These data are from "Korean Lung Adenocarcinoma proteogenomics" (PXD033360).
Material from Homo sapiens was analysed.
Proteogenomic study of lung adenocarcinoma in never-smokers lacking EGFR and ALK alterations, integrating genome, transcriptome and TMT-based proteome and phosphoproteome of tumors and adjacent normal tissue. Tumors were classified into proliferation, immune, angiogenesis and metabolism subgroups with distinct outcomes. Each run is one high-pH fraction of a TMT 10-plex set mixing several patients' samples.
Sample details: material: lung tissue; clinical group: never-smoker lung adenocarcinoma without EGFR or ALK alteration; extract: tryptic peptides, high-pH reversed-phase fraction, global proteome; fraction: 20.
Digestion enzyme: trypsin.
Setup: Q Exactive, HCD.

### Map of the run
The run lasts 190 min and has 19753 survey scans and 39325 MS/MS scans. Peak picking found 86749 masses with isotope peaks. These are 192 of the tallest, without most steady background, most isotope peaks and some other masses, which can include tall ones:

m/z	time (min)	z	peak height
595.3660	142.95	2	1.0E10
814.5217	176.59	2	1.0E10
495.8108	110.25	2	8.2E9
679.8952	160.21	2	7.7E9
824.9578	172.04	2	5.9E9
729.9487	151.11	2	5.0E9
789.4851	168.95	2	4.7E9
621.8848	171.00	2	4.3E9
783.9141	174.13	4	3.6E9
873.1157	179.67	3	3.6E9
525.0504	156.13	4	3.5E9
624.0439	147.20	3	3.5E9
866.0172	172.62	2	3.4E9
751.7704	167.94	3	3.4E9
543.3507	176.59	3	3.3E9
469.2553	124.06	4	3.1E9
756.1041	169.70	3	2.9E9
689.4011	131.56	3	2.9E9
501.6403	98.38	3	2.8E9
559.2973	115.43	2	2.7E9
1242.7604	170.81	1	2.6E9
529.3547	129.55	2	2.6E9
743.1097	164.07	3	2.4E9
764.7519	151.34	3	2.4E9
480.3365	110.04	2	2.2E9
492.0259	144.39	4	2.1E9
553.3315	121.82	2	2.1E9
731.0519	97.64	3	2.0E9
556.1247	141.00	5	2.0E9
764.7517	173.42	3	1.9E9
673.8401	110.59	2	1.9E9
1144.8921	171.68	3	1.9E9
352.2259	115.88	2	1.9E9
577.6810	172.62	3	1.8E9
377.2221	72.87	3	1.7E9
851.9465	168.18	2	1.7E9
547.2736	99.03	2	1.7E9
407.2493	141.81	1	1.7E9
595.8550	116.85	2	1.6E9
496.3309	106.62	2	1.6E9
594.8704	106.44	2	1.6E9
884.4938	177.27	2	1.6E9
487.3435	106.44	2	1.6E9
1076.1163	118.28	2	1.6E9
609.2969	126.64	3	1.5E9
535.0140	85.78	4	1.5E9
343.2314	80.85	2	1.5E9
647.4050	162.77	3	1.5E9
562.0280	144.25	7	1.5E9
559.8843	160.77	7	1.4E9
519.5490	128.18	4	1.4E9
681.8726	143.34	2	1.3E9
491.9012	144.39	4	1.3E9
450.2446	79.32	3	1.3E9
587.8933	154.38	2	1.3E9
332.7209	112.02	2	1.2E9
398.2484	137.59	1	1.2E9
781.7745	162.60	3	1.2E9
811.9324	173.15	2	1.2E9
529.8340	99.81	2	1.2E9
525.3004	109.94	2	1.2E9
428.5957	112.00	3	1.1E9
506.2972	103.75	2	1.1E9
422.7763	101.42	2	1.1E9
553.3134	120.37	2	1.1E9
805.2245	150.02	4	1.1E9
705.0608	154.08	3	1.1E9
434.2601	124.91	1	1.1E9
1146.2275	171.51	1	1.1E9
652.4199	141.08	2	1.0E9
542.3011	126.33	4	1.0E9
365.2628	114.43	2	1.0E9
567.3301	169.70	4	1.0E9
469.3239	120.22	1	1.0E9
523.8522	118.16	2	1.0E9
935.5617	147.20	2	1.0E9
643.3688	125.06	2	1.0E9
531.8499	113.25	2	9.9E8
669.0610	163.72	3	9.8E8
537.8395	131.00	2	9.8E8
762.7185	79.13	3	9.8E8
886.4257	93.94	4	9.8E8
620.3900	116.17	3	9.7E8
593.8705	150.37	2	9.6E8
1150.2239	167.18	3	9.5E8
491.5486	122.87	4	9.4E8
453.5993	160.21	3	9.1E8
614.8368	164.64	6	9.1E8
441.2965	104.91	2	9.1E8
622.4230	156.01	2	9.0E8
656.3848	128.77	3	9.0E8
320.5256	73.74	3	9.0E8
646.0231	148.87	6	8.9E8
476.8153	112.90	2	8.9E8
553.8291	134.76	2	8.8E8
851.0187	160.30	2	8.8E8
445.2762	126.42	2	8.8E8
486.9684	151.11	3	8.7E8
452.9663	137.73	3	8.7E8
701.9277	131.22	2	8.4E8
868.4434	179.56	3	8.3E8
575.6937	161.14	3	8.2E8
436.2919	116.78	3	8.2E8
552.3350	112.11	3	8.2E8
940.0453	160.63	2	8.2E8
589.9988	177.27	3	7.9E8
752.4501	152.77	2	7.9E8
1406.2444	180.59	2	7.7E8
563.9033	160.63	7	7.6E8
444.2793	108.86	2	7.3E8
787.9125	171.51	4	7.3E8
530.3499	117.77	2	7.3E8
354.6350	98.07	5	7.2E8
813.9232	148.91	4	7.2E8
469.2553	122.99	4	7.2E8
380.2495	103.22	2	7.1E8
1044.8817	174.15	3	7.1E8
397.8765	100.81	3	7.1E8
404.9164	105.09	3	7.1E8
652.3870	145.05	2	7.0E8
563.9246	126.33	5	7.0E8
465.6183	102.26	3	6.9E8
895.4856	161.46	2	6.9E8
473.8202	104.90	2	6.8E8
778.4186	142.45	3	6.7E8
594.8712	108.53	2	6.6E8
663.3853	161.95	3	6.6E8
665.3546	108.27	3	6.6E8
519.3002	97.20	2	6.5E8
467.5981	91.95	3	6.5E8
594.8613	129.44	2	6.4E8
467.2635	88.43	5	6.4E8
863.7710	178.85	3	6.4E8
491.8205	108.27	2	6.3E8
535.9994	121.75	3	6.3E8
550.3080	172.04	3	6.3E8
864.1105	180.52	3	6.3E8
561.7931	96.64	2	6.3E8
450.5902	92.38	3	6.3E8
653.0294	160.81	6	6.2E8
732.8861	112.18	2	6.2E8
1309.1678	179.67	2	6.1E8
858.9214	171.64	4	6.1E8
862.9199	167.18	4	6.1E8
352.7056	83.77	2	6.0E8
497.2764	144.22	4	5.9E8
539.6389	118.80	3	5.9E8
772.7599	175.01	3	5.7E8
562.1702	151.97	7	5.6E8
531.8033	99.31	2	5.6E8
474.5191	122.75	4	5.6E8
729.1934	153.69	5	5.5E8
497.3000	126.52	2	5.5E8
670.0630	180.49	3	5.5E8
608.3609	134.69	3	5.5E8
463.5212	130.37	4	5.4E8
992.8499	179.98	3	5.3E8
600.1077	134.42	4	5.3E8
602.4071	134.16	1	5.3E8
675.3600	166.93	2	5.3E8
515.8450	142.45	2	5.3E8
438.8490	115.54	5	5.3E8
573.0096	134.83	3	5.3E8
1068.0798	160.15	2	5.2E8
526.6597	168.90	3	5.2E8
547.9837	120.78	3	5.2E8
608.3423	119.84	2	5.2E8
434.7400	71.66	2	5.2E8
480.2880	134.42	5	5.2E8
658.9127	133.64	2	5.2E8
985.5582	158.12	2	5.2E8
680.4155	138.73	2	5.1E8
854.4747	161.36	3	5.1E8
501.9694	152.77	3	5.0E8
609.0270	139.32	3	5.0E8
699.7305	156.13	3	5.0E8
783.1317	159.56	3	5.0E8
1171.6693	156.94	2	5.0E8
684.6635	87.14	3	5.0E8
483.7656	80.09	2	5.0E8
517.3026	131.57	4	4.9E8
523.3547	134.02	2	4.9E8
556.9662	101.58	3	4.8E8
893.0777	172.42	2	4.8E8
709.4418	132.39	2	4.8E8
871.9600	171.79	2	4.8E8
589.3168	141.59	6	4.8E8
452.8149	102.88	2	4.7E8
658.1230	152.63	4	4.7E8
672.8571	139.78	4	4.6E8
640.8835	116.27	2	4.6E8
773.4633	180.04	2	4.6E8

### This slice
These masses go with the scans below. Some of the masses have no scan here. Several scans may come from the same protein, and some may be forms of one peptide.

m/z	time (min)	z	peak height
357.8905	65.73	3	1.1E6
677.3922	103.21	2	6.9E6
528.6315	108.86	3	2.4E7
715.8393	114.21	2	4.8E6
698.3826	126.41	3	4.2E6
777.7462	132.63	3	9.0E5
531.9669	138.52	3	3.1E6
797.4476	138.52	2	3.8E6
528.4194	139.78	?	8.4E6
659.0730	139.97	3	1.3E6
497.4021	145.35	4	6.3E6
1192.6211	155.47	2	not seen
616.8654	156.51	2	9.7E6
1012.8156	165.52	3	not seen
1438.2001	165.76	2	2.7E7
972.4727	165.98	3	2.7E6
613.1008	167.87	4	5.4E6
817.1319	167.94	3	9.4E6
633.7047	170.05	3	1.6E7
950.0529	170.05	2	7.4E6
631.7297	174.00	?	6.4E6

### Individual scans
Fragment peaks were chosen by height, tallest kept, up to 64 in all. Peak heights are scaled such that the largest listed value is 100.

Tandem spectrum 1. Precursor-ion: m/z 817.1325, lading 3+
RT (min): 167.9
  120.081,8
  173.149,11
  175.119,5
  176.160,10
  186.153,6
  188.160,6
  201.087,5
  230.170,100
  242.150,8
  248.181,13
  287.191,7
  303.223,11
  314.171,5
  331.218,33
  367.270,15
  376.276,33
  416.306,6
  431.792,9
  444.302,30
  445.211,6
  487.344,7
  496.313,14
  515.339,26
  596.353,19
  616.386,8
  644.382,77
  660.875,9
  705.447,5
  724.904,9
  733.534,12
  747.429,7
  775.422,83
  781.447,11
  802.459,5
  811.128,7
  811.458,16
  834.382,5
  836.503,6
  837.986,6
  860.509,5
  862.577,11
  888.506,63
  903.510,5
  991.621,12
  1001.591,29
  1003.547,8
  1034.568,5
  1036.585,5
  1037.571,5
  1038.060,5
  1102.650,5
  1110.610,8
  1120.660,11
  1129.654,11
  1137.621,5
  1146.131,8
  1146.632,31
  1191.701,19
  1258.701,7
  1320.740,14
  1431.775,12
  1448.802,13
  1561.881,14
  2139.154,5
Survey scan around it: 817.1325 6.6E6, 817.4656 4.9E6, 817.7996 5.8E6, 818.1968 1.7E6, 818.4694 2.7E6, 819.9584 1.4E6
Suggested sequence: (tmt)-TLAEMLLQEAEEEK(tmt)K(tmt)
Estimated probability: 99%
Identified fragments:
201.087	int(AE)
230.170	intact tag
242.150	int(LQ)
303.223	a1
314.171	int(LAE)
331.218	b1
367.270	y2++
376.276	y1
416.306	a2
431.792	y3++
444.302	b2
445.211	int(LAEM)
487.344	a3
496.313	y4++
515.339	b3
596.353	y6++
616.386	a4
644.382	b4
660.875	y7++
724.904	y8++
733.534	y2
747.429	a5
775.422	b5
781.447	y9++
811.128	precursor-H2O+++
811.458	precursor-NH3+++
837.986	y10++
860.509	a6
862.577	y3
888.506	b6
903.510	y11++
991.621	y4
1001.591	b7
1003.547	y13++
1037.571	b14++
1102.650	y5-H2O
1120.660	y5
1129.654	b8
1191.701	y6
1258.701	b9
1320.740	y7
1431.775	y8-NH3
1448.802	y8
1561.881	y9

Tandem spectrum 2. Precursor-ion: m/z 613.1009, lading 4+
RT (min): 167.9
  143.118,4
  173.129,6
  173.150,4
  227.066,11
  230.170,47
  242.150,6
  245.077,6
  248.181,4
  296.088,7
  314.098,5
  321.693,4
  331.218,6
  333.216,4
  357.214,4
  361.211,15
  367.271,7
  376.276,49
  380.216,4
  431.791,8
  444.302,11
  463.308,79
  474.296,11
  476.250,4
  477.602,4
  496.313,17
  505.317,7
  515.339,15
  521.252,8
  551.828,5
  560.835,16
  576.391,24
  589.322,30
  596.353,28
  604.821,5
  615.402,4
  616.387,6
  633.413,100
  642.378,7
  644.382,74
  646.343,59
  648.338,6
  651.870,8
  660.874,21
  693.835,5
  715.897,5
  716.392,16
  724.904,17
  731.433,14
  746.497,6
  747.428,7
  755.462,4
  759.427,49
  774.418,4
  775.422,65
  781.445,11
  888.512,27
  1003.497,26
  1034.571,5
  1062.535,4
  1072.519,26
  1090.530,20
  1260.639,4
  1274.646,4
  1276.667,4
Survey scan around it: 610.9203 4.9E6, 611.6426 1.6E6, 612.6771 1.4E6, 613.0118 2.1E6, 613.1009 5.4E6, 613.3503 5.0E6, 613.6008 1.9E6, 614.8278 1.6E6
The same neutral mass as scan 1, at another charge and at about the same time. Recurring here: that scan's y1, y2++, y3++, y4++, y6++, y7++, y8++ and y9++.
Suggested sequence: (tmt)-TLAEMLLQEAEEEK(tmt)K(tmt)
Estimated probability: 99%
Identified fragments:
230.170	intact tag
331.218	b1
367.271	y2++
376.276	y1
431.791	y3++
444.302	b2
496.313	y4++
515.339	b3
551.828	y5-H2O++
560.835	y5++
596.353	y6++
616.387	a4
644.382	b4
651.870	y7-H2O++
660.874	y7++
715.897	y8-H2O++
716.392	y8-NH3++
724.904	y8++
747.428	a5
775.422	b5
781.445	y9++
888.512	b6

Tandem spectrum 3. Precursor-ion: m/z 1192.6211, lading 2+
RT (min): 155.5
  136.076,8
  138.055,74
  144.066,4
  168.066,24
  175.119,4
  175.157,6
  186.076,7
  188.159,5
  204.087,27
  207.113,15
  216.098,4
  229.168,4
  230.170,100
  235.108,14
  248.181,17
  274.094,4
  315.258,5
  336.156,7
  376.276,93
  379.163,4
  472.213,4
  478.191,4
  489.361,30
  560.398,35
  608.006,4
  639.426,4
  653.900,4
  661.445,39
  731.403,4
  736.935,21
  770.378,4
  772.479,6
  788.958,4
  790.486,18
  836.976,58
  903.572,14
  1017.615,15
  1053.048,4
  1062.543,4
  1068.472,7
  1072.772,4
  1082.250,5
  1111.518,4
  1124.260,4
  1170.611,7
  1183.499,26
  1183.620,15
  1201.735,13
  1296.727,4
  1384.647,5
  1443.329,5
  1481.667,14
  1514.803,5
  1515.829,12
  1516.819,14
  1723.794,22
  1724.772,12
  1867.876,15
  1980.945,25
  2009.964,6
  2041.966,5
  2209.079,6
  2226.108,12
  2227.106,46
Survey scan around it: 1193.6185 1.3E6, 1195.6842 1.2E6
Suggested sequence: AYTNFDAERDALNIETAIK(tmt)
Estimated probability: 99%
Identified fragments:
136.076	immonium Y
207.113	a2
216.098	int(TN)
230.170	intact tag
235.108	b2
336.156	b3
376.276	y1
379.163	int(YTN)
472.213	int(DAER)
478.191	int(TNFD)
489.361	y2
560.398	y3
661.445	y4
736.935	y11++
772.479	y5-H2O
790.486	y5
836.976	y13++
903.572	y6
1017.615	y7
1068.472	b9
1183.499	b10
1183.620	precursor-H2O++
1201.735	y9
1481.667	b13
1723.794	b15

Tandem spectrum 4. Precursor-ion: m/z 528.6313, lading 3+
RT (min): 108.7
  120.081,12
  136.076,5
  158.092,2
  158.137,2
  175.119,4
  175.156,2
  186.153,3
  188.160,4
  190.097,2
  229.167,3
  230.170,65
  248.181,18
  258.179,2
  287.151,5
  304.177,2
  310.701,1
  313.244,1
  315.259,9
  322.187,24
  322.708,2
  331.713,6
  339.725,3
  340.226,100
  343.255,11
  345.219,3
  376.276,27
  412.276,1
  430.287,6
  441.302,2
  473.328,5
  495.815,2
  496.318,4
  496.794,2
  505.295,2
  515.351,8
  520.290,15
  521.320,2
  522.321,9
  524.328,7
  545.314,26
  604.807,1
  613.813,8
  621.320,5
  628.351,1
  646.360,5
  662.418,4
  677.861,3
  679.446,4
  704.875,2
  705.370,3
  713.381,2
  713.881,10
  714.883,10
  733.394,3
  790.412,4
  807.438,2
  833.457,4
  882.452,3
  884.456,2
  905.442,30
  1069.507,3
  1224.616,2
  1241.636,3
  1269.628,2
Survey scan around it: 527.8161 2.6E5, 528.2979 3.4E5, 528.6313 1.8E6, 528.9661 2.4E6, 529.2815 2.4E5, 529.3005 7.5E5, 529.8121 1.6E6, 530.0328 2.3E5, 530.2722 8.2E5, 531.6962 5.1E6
Suggested sequence: (tmt)-ISDTSGDFRK(tmt)
Estimated probability: 99%
Identified fragments:
120.081	immonium F
230.170	intact tag
258.179	y2-NH3++
304.177	int(FR)
315.259	a1
331.713	y3-NH3++
340.226	y3++
343.255	b1
376.276	y1
412.276	b2-H2O
430.287	b2
515.351	y2-NH3
520.290	y7++
545.314	b3
604.807	b9++
621.320	y9++
628.351	b4-H2O
646.360	b4
662.418	y3-NH3
679.446	y3
733.394	b5
790.412	b6
905.442	b7
1224.616	y9-NH3
1241.636	y9

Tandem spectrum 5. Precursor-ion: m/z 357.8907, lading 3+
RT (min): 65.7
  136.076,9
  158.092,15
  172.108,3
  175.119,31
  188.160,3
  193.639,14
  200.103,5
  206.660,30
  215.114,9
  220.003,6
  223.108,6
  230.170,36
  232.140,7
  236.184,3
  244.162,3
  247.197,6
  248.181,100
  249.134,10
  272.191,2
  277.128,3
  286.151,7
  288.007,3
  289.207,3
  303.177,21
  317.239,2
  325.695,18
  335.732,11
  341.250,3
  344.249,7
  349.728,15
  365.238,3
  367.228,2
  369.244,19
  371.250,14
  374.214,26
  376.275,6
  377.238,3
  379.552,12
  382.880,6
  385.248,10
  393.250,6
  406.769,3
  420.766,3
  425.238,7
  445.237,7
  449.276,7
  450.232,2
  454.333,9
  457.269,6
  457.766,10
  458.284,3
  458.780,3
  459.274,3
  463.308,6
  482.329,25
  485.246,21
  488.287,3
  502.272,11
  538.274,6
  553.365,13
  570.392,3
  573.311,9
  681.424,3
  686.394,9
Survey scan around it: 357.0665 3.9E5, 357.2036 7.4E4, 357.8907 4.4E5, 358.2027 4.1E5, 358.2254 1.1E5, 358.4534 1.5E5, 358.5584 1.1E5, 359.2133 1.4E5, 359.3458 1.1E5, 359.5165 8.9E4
Suggested sequence: (tmt)-RIAQAAGR
Estimated probability: 99%
Identified fragments:
158.092	y1-NH3
175.119	y1
193.639	b1++
200.103	int(AAG)
215.114	y2-NH3
230.170	intact tag
232.140	y2
286.151	y3-NH3
303.177	y3
349.728	b4++
374.214	y4
385.248	b5++
420.766	b6++
449.276	b7++
482.329	b2-NH3
485.246	y5-NH3
502.272	y5
553.365	b3-NH3
570.392	b3
573.311	y6
681.424	b4-NH3
686.394	y7

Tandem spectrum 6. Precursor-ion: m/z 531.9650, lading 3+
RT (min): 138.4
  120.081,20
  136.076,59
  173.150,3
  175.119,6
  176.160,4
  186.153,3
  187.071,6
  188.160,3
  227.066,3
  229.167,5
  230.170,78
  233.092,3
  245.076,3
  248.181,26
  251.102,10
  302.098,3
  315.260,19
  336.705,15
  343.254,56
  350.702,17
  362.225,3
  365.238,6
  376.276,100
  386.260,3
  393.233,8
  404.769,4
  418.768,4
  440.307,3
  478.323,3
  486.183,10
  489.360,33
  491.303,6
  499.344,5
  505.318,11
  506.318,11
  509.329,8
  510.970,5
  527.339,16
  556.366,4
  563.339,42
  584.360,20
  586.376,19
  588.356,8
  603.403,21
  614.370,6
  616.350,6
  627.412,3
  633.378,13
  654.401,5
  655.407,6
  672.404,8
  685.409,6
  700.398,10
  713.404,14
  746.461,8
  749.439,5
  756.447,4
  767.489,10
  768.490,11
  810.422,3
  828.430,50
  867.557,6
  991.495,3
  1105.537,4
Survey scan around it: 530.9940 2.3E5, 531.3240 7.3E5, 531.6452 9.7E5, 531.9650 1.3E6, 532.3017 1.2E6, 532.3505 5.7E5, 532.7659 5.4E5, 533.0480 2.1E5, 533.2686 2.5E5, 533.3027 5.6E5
Suggested sequence: (tmt)-LPSGEDYNLK(tmt)
Estimated probability: 90%
Identified fragments:
136.076	immonium Y
187.071	int(GE)
227.066	int(ED-H2O)
230.170	intact tag
245.076	int(ED)
302.098	int(GED)
315.260	a1
343.254	b1
376.276	y1
440.307	b2
486.183	int(PSGED)
489.360	y2
499.344	a3
509.329	b3-H2O
527.339	b3
556.366	a4
584.360	b4
586.376	y3-NH3
603.403	y3
685.409	a5
713.404	b5
749.439	y4-NH3
810.422	b6-H2O
828.430	b6
991.495	b7
1105.537	b8

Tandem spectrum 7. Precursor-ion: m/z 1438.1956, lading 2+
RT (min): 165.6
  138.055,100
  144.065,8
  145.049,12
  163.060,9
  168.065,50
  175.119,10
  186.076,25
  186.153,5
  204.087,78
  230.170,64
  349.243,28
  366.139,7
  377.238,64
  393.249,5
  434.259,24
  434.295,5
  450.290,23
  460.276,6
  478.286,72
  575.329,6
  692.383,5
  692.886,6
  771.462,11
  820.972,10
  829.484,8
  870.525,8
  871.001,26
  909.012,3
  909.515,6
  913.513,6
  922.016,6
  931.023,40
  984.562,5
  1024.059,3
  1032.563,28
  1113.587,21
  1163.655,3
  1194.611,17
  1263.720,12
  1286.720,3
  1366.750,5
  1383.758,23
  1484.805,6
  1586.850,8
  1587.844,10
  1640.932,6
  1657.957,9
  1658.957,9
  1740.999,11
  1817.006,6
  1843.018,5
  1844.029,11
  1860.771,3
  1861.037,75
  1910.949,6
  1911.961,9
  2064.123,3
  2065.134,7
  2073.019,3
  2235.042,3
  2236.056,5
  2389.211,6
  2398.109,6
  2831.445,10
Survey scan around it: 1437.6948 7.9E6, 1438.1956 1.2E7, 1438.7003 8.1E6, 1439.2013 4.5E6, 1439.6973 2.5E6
Suggested sequence: (tmt)-FTPPVVN(HexNAc2Hex5)VTWLR via the M+1 peak
Estimated probability: 90%
Identified fragments:
138.055	HexNAc fragment
144.065	HexNAc fragment
168.065	HexNAc-2H2O
175.119	y1
186.076	HexNAc-H2O
204.087	HexNAc
230.170	intact tag
349.243	a1
366.139	HexHexNAc
377.238	b1
393.249	int(PPVV)
450.290	a2
460.276	b2-H2O
478.286	b2
575.329	b3
771.462	b5
829.484	Y0++
870.525	b6
931.023	Y1++
984.562	b7
1032.563	Y2++
1113.587	Y3++
1163.655	y10-NH3
1194.611	Y4++
1263.720	y11-H2O
1657.957	Y0
1658.957	Y0 iso1
1861.037	Y1
2064.123	Y2
2065.134	Y2 iso1

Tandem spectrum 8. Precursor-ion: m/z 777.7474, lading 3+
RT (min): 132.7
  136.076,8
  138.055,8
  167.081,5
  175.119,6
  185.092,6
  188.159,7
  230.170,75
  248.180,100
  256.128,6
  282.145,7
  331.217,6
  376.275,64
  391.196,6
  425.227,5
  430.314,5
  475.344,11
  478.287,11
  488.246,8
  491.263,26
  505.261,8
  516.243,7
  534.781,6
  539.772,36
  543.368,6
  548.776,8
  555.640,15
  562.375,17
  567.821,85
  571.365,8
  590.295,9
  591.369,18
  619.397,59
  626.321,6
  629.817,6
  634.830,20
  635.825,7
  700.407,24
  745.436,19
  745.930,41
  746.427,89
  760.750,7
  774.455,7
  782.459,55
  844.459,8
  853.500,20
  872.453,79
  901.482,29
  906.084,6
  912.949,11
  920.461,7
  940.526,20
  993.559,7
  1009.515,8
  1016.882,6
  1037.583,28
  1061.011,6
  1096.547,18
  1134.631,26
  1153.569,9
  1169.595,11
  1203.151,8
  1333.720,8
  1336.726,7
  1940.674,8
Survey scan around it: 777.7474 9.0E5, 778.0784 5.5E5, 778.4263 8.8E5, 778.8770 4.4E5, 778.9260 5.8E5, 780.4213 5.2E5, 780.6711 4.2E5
Suggested sequence: (tmt)-LS(fo)LEGDHSTPPSAYGSVK(tmt)
Estimated probability: 85%
Identified fragments:
136.076	immonium Y
167.081	int(PS-H2O)
185.092	int(PS)
230.170	intact tag
256.128	int(PSA)
282.145	int(PPS)
376.275	y1
475.344	y2
505.261	b7++
516.243	int(PPSAY)
539.772	b8-H2O++
543.368	a3
548.776	b8++
562.375	y3
567.821	y9++
571.365	b3
590.295	b9-H2O++
619.397	y4
700.407	b4
782.459	y5
844.459	a6
853.500	y6
872.453	b6
940.526	y7
1009.515	b7
1037.583	y8
1096.547	b8
1134.631	y9

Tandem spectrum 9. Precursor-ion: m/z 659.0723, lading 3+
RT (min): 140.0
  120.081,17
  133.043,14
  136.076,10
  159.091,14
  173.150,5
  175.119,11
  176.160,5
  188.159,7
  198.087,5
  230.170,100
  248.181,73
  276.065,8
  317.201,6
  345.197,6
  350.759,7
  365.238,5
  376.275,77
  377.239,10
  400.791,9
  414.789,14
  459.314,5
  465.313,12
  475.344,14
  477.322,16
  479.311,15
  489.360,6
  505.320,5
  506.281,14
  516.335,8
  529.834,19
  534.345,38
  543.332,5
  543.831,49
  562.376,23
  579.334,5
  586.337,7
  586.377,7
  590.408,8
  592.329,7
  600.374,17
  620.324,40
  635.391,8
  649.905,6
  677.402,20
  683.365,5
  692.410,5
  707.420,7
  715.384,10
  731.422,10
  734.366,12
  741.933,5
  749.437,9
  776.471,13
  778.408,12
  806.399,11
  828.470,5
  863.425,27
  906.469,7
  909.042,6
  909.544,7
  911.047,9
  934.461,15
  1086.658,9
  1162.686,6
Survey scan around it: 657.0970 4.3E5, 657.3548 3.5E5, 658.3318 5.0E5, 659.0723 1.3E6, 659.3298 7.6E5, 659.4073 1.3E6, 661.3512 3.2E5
Suggested sequence: (tmt)-K(tmt)LQEEIVN(deam)SVK(tmt)
Estimated probability: 99%
Identified fragments:
230.170	intact tag
350.759	b2++
376.275	y1
414.789	b3++
475.344	y2
479.311	b4++
543.831	b5++
562.376	y3
600.374	b6++
649.905	b7++
677.402	y4
707.420	b8++
741.933	b9-H2O++
776.471	y5
1086.658	b5

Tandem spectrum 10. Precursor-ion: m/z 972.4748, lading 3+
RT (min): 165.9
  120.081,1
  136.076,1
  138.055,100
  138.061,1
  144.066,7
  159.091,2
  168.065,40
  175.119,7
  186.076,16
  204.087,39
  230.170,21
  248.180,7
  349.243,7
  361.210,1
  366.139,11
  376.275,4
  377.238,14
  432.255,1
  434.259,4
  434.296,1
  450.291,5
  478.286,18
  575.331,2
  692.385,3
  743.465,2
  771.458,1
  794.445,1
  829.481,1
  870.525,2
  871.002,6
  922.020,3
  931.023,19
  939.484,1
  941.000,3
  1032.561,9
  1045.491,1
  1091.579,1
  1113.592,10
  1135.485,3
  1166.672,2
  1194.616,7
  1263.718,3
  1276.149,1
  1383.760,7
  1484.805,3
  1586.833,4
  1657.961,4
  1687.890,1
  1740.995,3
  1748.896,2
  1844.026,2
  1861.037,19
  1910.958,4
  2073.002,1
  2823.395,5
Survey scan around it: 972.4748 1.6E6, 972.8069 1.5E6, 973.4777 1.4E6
Suggested sequence: (tmt)-FTPPVVN(HexNAc3Hex4)VTWLR
Estimated probability: 90%
Identified fragments:
120.081	immonium F
138.055	HexNAc fragment
144.066	HexNAc fragment
159.091	immonium W
168.065	HexNAc-2H2O
175.119	y1
186.076	HexNAc-H2O
204.087	HexNAc
230.170	intact tag
349.243	a1
366.139	HexHexNAc
377.238	b1
450.291	a2
478.286	b2
743.465	a5
771.458	b5
829.481	Y0++
870.525	b6
931.023	Y1++
1032.561	Y2++
1113.592	Y3++
1166.672	b9-H2O
1194.616	Y4++
1263.718	y11-H2O
1657.961	Y0
1861.037	Y1

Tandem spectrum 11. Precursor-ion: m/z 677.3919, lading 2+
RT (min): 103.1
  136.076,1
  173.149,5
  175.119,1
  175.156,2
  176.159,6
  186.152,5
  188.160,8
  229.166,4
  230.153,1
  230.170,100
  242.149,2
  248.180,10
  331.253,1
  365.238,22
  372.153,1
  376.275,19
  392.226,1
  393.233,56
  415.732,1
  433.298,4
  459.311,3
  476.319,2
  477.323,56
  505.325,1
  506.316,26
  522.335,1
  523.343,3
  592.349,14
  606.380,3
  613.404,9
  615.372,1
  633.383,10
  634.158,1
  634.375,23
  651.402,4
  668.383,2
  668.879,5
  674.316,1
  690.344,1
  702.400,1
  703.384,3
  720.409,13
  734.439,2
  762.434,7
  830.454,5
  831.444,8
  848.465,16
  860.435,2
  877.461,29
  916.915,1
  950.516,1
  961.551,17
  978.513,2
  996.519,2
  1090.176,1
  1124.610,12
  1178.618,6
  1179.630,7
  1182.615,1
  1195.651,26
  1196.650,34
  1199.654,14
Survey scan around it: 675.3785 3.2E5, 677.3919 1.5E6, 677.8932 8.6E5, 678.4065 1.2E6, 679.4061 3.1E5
Suggested sequence: (tmt)-YIQQDTK(tmt)
Estimated probability: 99%
Identified fragments:
136.076	immonium Y
230.170	intact tag
242.149	int(IQ)
365.238	a1
372.153	int(QQD)
376.275	y1
393.233	b1
415.732	y5-H2O++
459.311	y2-H2O
477.323	y2
506.316	b2
592.349	y3
606.380	a3
634.375	b3
668.383	precursor-H2O++
668.879	precursor-NH3++
702.400	y4-H2O
703.384	y4-NH3
720.409	y4
734.439	a4
762.434	b4
830.454	y5-H2O
831.444	y5-NH3
848.465	y5
860.435	b5-NH3
877.461	b5
950.516	a6
961.551	y6
978.513	b6

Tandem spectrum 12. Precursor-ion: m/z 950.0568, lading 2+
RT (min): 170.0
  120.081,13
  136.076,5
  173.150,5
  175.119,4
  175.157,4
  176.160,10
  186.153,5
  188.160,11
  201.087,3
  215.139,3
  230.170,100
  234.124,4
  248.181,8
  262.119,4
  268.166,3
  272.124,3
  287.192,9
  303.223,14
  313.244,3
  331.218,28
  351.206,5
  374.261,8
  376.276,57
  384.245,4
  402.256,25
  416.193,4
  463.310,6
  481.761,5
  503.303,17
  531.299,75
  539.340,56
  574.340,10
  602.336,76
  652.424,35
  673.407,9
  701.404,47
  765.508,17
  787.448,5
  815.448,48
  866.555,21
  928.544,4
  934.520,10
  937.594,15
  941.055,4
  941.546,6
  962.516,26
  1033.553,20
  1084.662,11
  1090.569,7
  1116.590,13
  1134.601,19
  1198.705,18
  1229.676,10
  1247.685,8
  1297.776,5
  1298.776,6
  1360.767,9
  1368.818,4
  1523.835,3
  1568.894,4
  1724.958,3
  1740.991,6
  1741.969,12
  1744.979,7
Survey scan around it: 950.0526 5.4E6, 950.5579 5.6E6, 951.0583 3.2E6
Suggested sequence: (tmt)-TAEAVNFATLLYK(tmt)
Estimated probability: 99%
Identified fragments:
120.081	immonium F
136.076	immonium Y
201.087	int(AE)
215.139	int(TL)
230.170	intact tag
234.124	int(NF-CO)
262.119	int(NF)
272.124	int(AEA)
303.223	a1
331.218	b1
374.261	a2
376.276	y1
384.245	b2-H2O
402.256	b2
503.303	a3
531.299	b3
539.340	y2
574.340	a4
602.336	b4
652.424	y3
673.407	a5
701.404	b5
765.508	y4
787.448	a6
815.448	b6
866.555	y5
934.520	a7
937.594	y6
941.055	precursor-H2O++
941.546	precursor-NH3++
962.516	b7
1033.553	b8
1084.662	y7
1116.590	b9-H2O
1134.601	b9
1198.705	y8
1229.676	b10-H2O
1247.685	b10
1297.776	y9
1298.776	y9 iso1
1360.767	b11
1368.818	y10
1523.835	b12
1568.894	y12

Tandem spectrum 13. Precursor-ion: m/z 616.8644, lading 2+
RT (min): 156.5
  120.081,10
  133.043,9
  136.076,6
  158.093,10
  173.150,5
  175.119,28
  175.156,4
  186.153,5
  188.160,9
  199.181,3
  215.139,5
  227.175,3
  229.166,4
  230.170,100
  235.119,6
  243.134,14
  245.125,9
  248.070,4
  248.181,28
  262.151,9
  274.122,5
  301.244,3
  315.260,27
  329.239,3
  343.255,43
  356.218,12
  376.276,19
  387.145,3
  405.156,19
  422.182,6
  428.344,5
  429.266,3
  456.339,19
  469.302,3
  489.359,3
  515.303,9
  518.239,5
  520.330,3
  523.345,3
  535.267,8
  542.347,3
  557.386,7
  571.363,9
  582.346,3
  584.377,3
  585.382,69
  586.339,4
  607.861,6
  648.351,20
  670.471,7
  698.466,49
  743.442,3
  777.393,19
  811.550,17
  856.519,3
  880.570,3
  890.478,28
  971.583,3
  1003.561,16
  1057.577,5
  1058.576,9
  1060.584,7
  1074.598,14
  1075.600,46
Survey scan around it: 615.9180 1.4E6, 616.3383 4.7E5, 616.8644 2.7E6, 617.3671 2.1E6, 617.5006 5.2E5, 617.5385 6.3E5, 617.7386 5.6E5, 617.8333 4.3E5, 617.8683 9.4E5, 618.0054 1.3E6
Suggested sequence: (tmt)-LIEIIC(cam)SR
Estimated probability: 99%
Identified fragments:
133.043	immonium C(cam)
158.093	y1-NH3
175.119	y1
199.181	int(II-CO)
215.139	int(IE-CO)
227.175	int(II)
230.170	intact tag
243.134	int(IE)
245.125	y2-NH3
248.070	int(C(cam)S)
262.151	y2
274.122	int(IC(cam))
315.260	a1
343.255	b1
356.218	int(IEI)
405.156	y3-NH3
422.182	y3
428.344	a2
456.339	b2
469.302	int(IEII)
518.239	y4-NH3
535.267	y4
557.386	a3
585.382	b3
607.861	precursor-H2O++
648.351	y5
670.471	a4
698.466	b4
777.393	y6
811.550	b5
890.478	y7
971.583	b6

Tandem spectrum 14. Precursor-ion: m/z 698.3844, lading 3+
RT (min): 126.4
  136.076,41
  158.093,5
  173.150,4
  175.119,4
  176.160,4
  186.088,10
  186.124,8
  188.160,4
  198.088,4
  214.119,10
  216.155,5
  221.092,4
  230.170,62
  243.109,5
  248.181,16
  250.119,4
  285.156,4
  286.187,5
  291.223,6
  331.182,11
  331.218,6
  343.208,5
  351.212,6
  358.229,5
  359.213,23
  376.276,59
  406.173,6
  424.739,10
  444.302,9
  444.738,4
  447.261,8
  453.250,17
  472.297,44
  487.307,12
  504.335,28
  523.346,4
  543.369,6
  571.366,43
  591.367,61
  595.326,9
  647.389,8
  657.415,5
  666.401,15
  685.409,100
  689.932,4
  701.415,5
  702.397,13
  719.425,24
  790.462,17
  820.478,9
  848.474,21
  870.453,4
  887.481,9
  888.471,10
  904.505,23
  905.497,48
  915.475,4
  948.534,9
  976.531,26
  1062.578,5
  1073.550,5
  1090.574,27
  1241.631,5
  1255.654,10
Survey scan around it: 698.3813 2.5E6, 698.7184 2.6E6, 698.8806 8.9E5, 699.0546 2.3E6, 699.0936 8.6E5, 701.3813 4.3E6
Suggested sequence: (tmt)-ELVNYGANVNAQSQK(tmt)
Estimated probability: 99%
Identified fragments:
136.076	immonium Y
158.093	int(AN-CO)
186.088	int(AN)
186.124	int(VN-CO)
214.119	int(VN)
221.092	int(YG)
230.170	intact tag
243.109	int(GAN)
285.156	int(ANV)
331.218	a1
351.212	y4-H2O++
359.213	b1
376.276	y1
406.173	int(NYGA)
444.302	a2
472.297	b2
487.307	y2-NH3
504.335	y2
543.369	a3
571.366	b3
591.367	y3
657.415	a4
685.409	b4
701.415	y4-H2O
702.397	y4-NH3
719.425	y4
790.462	y5
820.478	a5
848.474	b5
887.481	b6-H2O
888.471	b6-NH3
904.505	y6
905.497	b6
948.534	a7
976.531	b7
1062.578	a8
1073.550	b8-NH3
1090.574	b8

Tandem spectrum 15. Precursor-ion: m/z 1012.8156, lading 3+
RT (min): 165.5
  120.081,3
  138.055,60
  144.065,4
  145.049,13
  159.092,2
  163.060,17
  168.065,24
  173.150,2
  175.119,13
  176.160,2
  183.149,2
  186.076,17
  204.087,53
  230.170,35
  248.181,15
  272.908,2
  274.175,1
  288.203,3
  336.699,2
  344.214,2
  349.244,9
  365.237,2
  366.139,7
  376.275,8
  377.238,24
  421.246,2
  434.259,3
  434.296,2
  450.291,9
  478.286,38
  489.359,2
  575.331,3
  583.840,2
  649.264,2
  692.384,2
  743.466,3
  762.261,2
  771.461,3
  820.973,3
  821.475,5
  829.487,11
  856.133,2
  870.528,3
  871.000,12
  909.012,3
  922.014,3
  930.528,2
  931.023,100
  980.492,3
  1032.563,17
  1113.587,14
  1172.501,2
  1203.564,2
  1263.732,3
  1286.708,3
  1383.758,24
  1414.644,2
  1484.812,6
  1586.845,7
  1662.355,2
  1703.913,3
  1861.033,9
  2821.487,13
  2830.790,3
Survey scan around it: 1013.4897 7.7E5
Suggested sequence: (tmt)-FTPPVVN(HexNAc2Hex6)VTWLR
Estimated probability: 90%
Identified fragments:
120.081	immonium F
138.055	HexNAc fragment
144.065	HexNAc fragment
159.092	immonium W
168.065	HexNAc-2H2O
175.119	y1
186.076	HexNAc-H2O
204.087	HexNAc
230.170	intact tag
288.203	y2
349.244	a1
366.139	HexHexNAc
377.238	b1
450.291	a2
478.286	b2
743.466	a5
771.461	b5
829.487	Y0++
870.528	b6
931.023	Y1++
1032.563	Y2++
1113.587	Y3++
1263.732	y11-H2O
1861.033	Y1

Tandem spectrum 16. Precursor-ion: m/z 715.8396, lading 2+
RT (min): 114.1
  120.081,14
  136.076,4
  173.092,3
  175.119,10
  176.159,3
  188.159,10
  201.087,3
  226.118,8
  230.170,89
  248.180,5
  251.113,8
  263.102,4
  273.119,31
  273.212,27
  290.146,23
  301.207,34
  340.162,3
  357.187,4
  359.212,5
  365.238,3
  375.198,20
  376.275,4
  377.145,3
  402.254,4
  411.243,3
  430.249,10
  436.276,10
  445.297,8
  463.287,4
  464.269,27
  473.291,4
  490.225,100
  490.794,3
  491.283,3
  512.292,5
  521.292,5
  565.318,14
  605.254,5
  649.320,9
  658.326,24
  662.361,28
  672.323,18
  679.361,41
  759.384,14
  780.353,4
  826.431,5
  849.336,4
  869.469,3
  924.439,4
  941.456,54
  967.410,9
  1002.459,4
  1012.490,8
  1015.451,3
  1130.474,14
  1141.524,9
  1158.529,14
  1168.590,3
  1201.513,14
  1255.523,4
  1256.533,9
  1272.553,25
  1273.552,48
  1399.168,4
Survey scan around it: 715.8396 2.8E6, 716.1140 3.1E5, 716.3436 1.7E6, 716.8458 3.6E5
Suggested sequence: (tmt)-AYTNFDAERD
Estimated probability: 99%
Identified fragments:
120.081	immonium F
136.076	immonium Y
173.092	int(AE-CO)
201.087	int(AE)
230.170	intact tag
263.102	int(FD)
273.119	y2-NH3
273.212	a1
290.146	y2
301.207	b1
357.187	int(AER)
377.145	int(NFD)
436.276	a2
464.269	b2
490.225	y4
565.318	b3
605.254	y5
649.320	b9++
679.361	b4
826.431	b5
849.336	y7-NH3
941.456	b6
967.410	y8
1012.490	b7
1130.474	y9

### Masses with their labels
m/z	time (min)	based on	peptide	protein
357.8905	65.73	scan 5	(tmt)-RIAQAAGR	DIP2B
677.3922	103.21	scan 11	(tmt)-YIQQDTK(tmt)	ANXA2 (or a close relative)
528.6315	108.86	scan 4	(tmt)-ISDTSGDFRK(tmt)	ANXA2 (or a close relative)
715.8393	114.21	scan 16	(tmt)-AYTNFDAERD	ANXA2 (or a close relative)
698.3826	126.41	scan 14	(tmt)-ELVNYGANVNAQSQK(tmt)	ANK1
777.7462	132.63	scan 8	(tmt)-LS(fo)LEGDHSTPPSAYGSVK(tmt)	ANXA2 (or a close relative)
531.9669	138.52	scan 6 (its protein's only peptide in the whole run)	(tmt)-LPSGEDYNLK(tmt)	SUGT1 (rests on one peptide)
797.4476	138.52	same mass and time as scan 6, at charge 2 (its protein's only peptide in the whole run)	(tmt)-LPSGEDYNLK(tmt)	SUGT1 (rests on one peptide)
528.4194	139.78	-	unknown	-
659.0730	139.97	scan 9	(tmt)-K(tmt)LQEEIVN(deam)SVK(tmt)	ABCB7
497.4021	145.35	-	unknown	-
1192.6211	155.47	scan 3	AYTNFDAERDALNIETAIK(tmt)	ANXA2 (or a close relative)
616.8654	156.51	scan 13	(tmt)-LIEIIC(cam)SR	ANXA2 (or a close relative)
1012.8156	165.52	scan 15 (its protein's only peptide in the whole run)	(tmt)-FTPPVVN(HexNAc2Hex6)VTWLR	HLA-DRA (rests on one peptide)
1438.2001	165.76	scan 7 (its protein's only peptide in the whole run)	(tmt)-FTPPVVN(HexNAc2Hex5)VTWLR via the M+1 peak	HLA-DRA (rests on one peptide)
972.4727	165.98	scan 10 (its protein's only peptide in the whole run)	(tmt)-FTPPVVN(HexNAc3Hex4)VTWLR	HLA-DRA (rests on one peptide)
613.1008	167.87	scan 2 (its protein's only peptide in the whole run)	(tmt)-TLAEMLLQEAEEEK(tmt)K(tmt)	OLFML1 (rests on one peptide)
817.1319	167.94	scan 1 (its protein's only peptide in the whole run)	(tmt)-TLAEMLLQEAEEEK(tmt)K(tmt)	OLFML1 (rests on one peptide)
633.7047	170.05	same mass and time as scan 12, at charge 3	(tmt)-TAEAVNFATLLYK(tmt)	ANK1
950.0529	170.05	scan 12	(tmt)-TAEAVNFATLLYK(tmt)	ANK1
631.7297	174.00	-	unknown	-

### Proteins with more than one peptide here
- Scans 3, 4, 8, 11, 13 and 16: 6 peptides of Annexin A2 (ANXA2, P07355). These scans cover residues 11-47, 128-135, 160-169 and 318-324 of its 339 residues. Each could also come from a close relative.
- Scans 12 and 14: 2 peptides of Ankyrin-1 (ANK1, P16157). These scans cover residues 96-110 and 1219-1231 of its 1881 residues.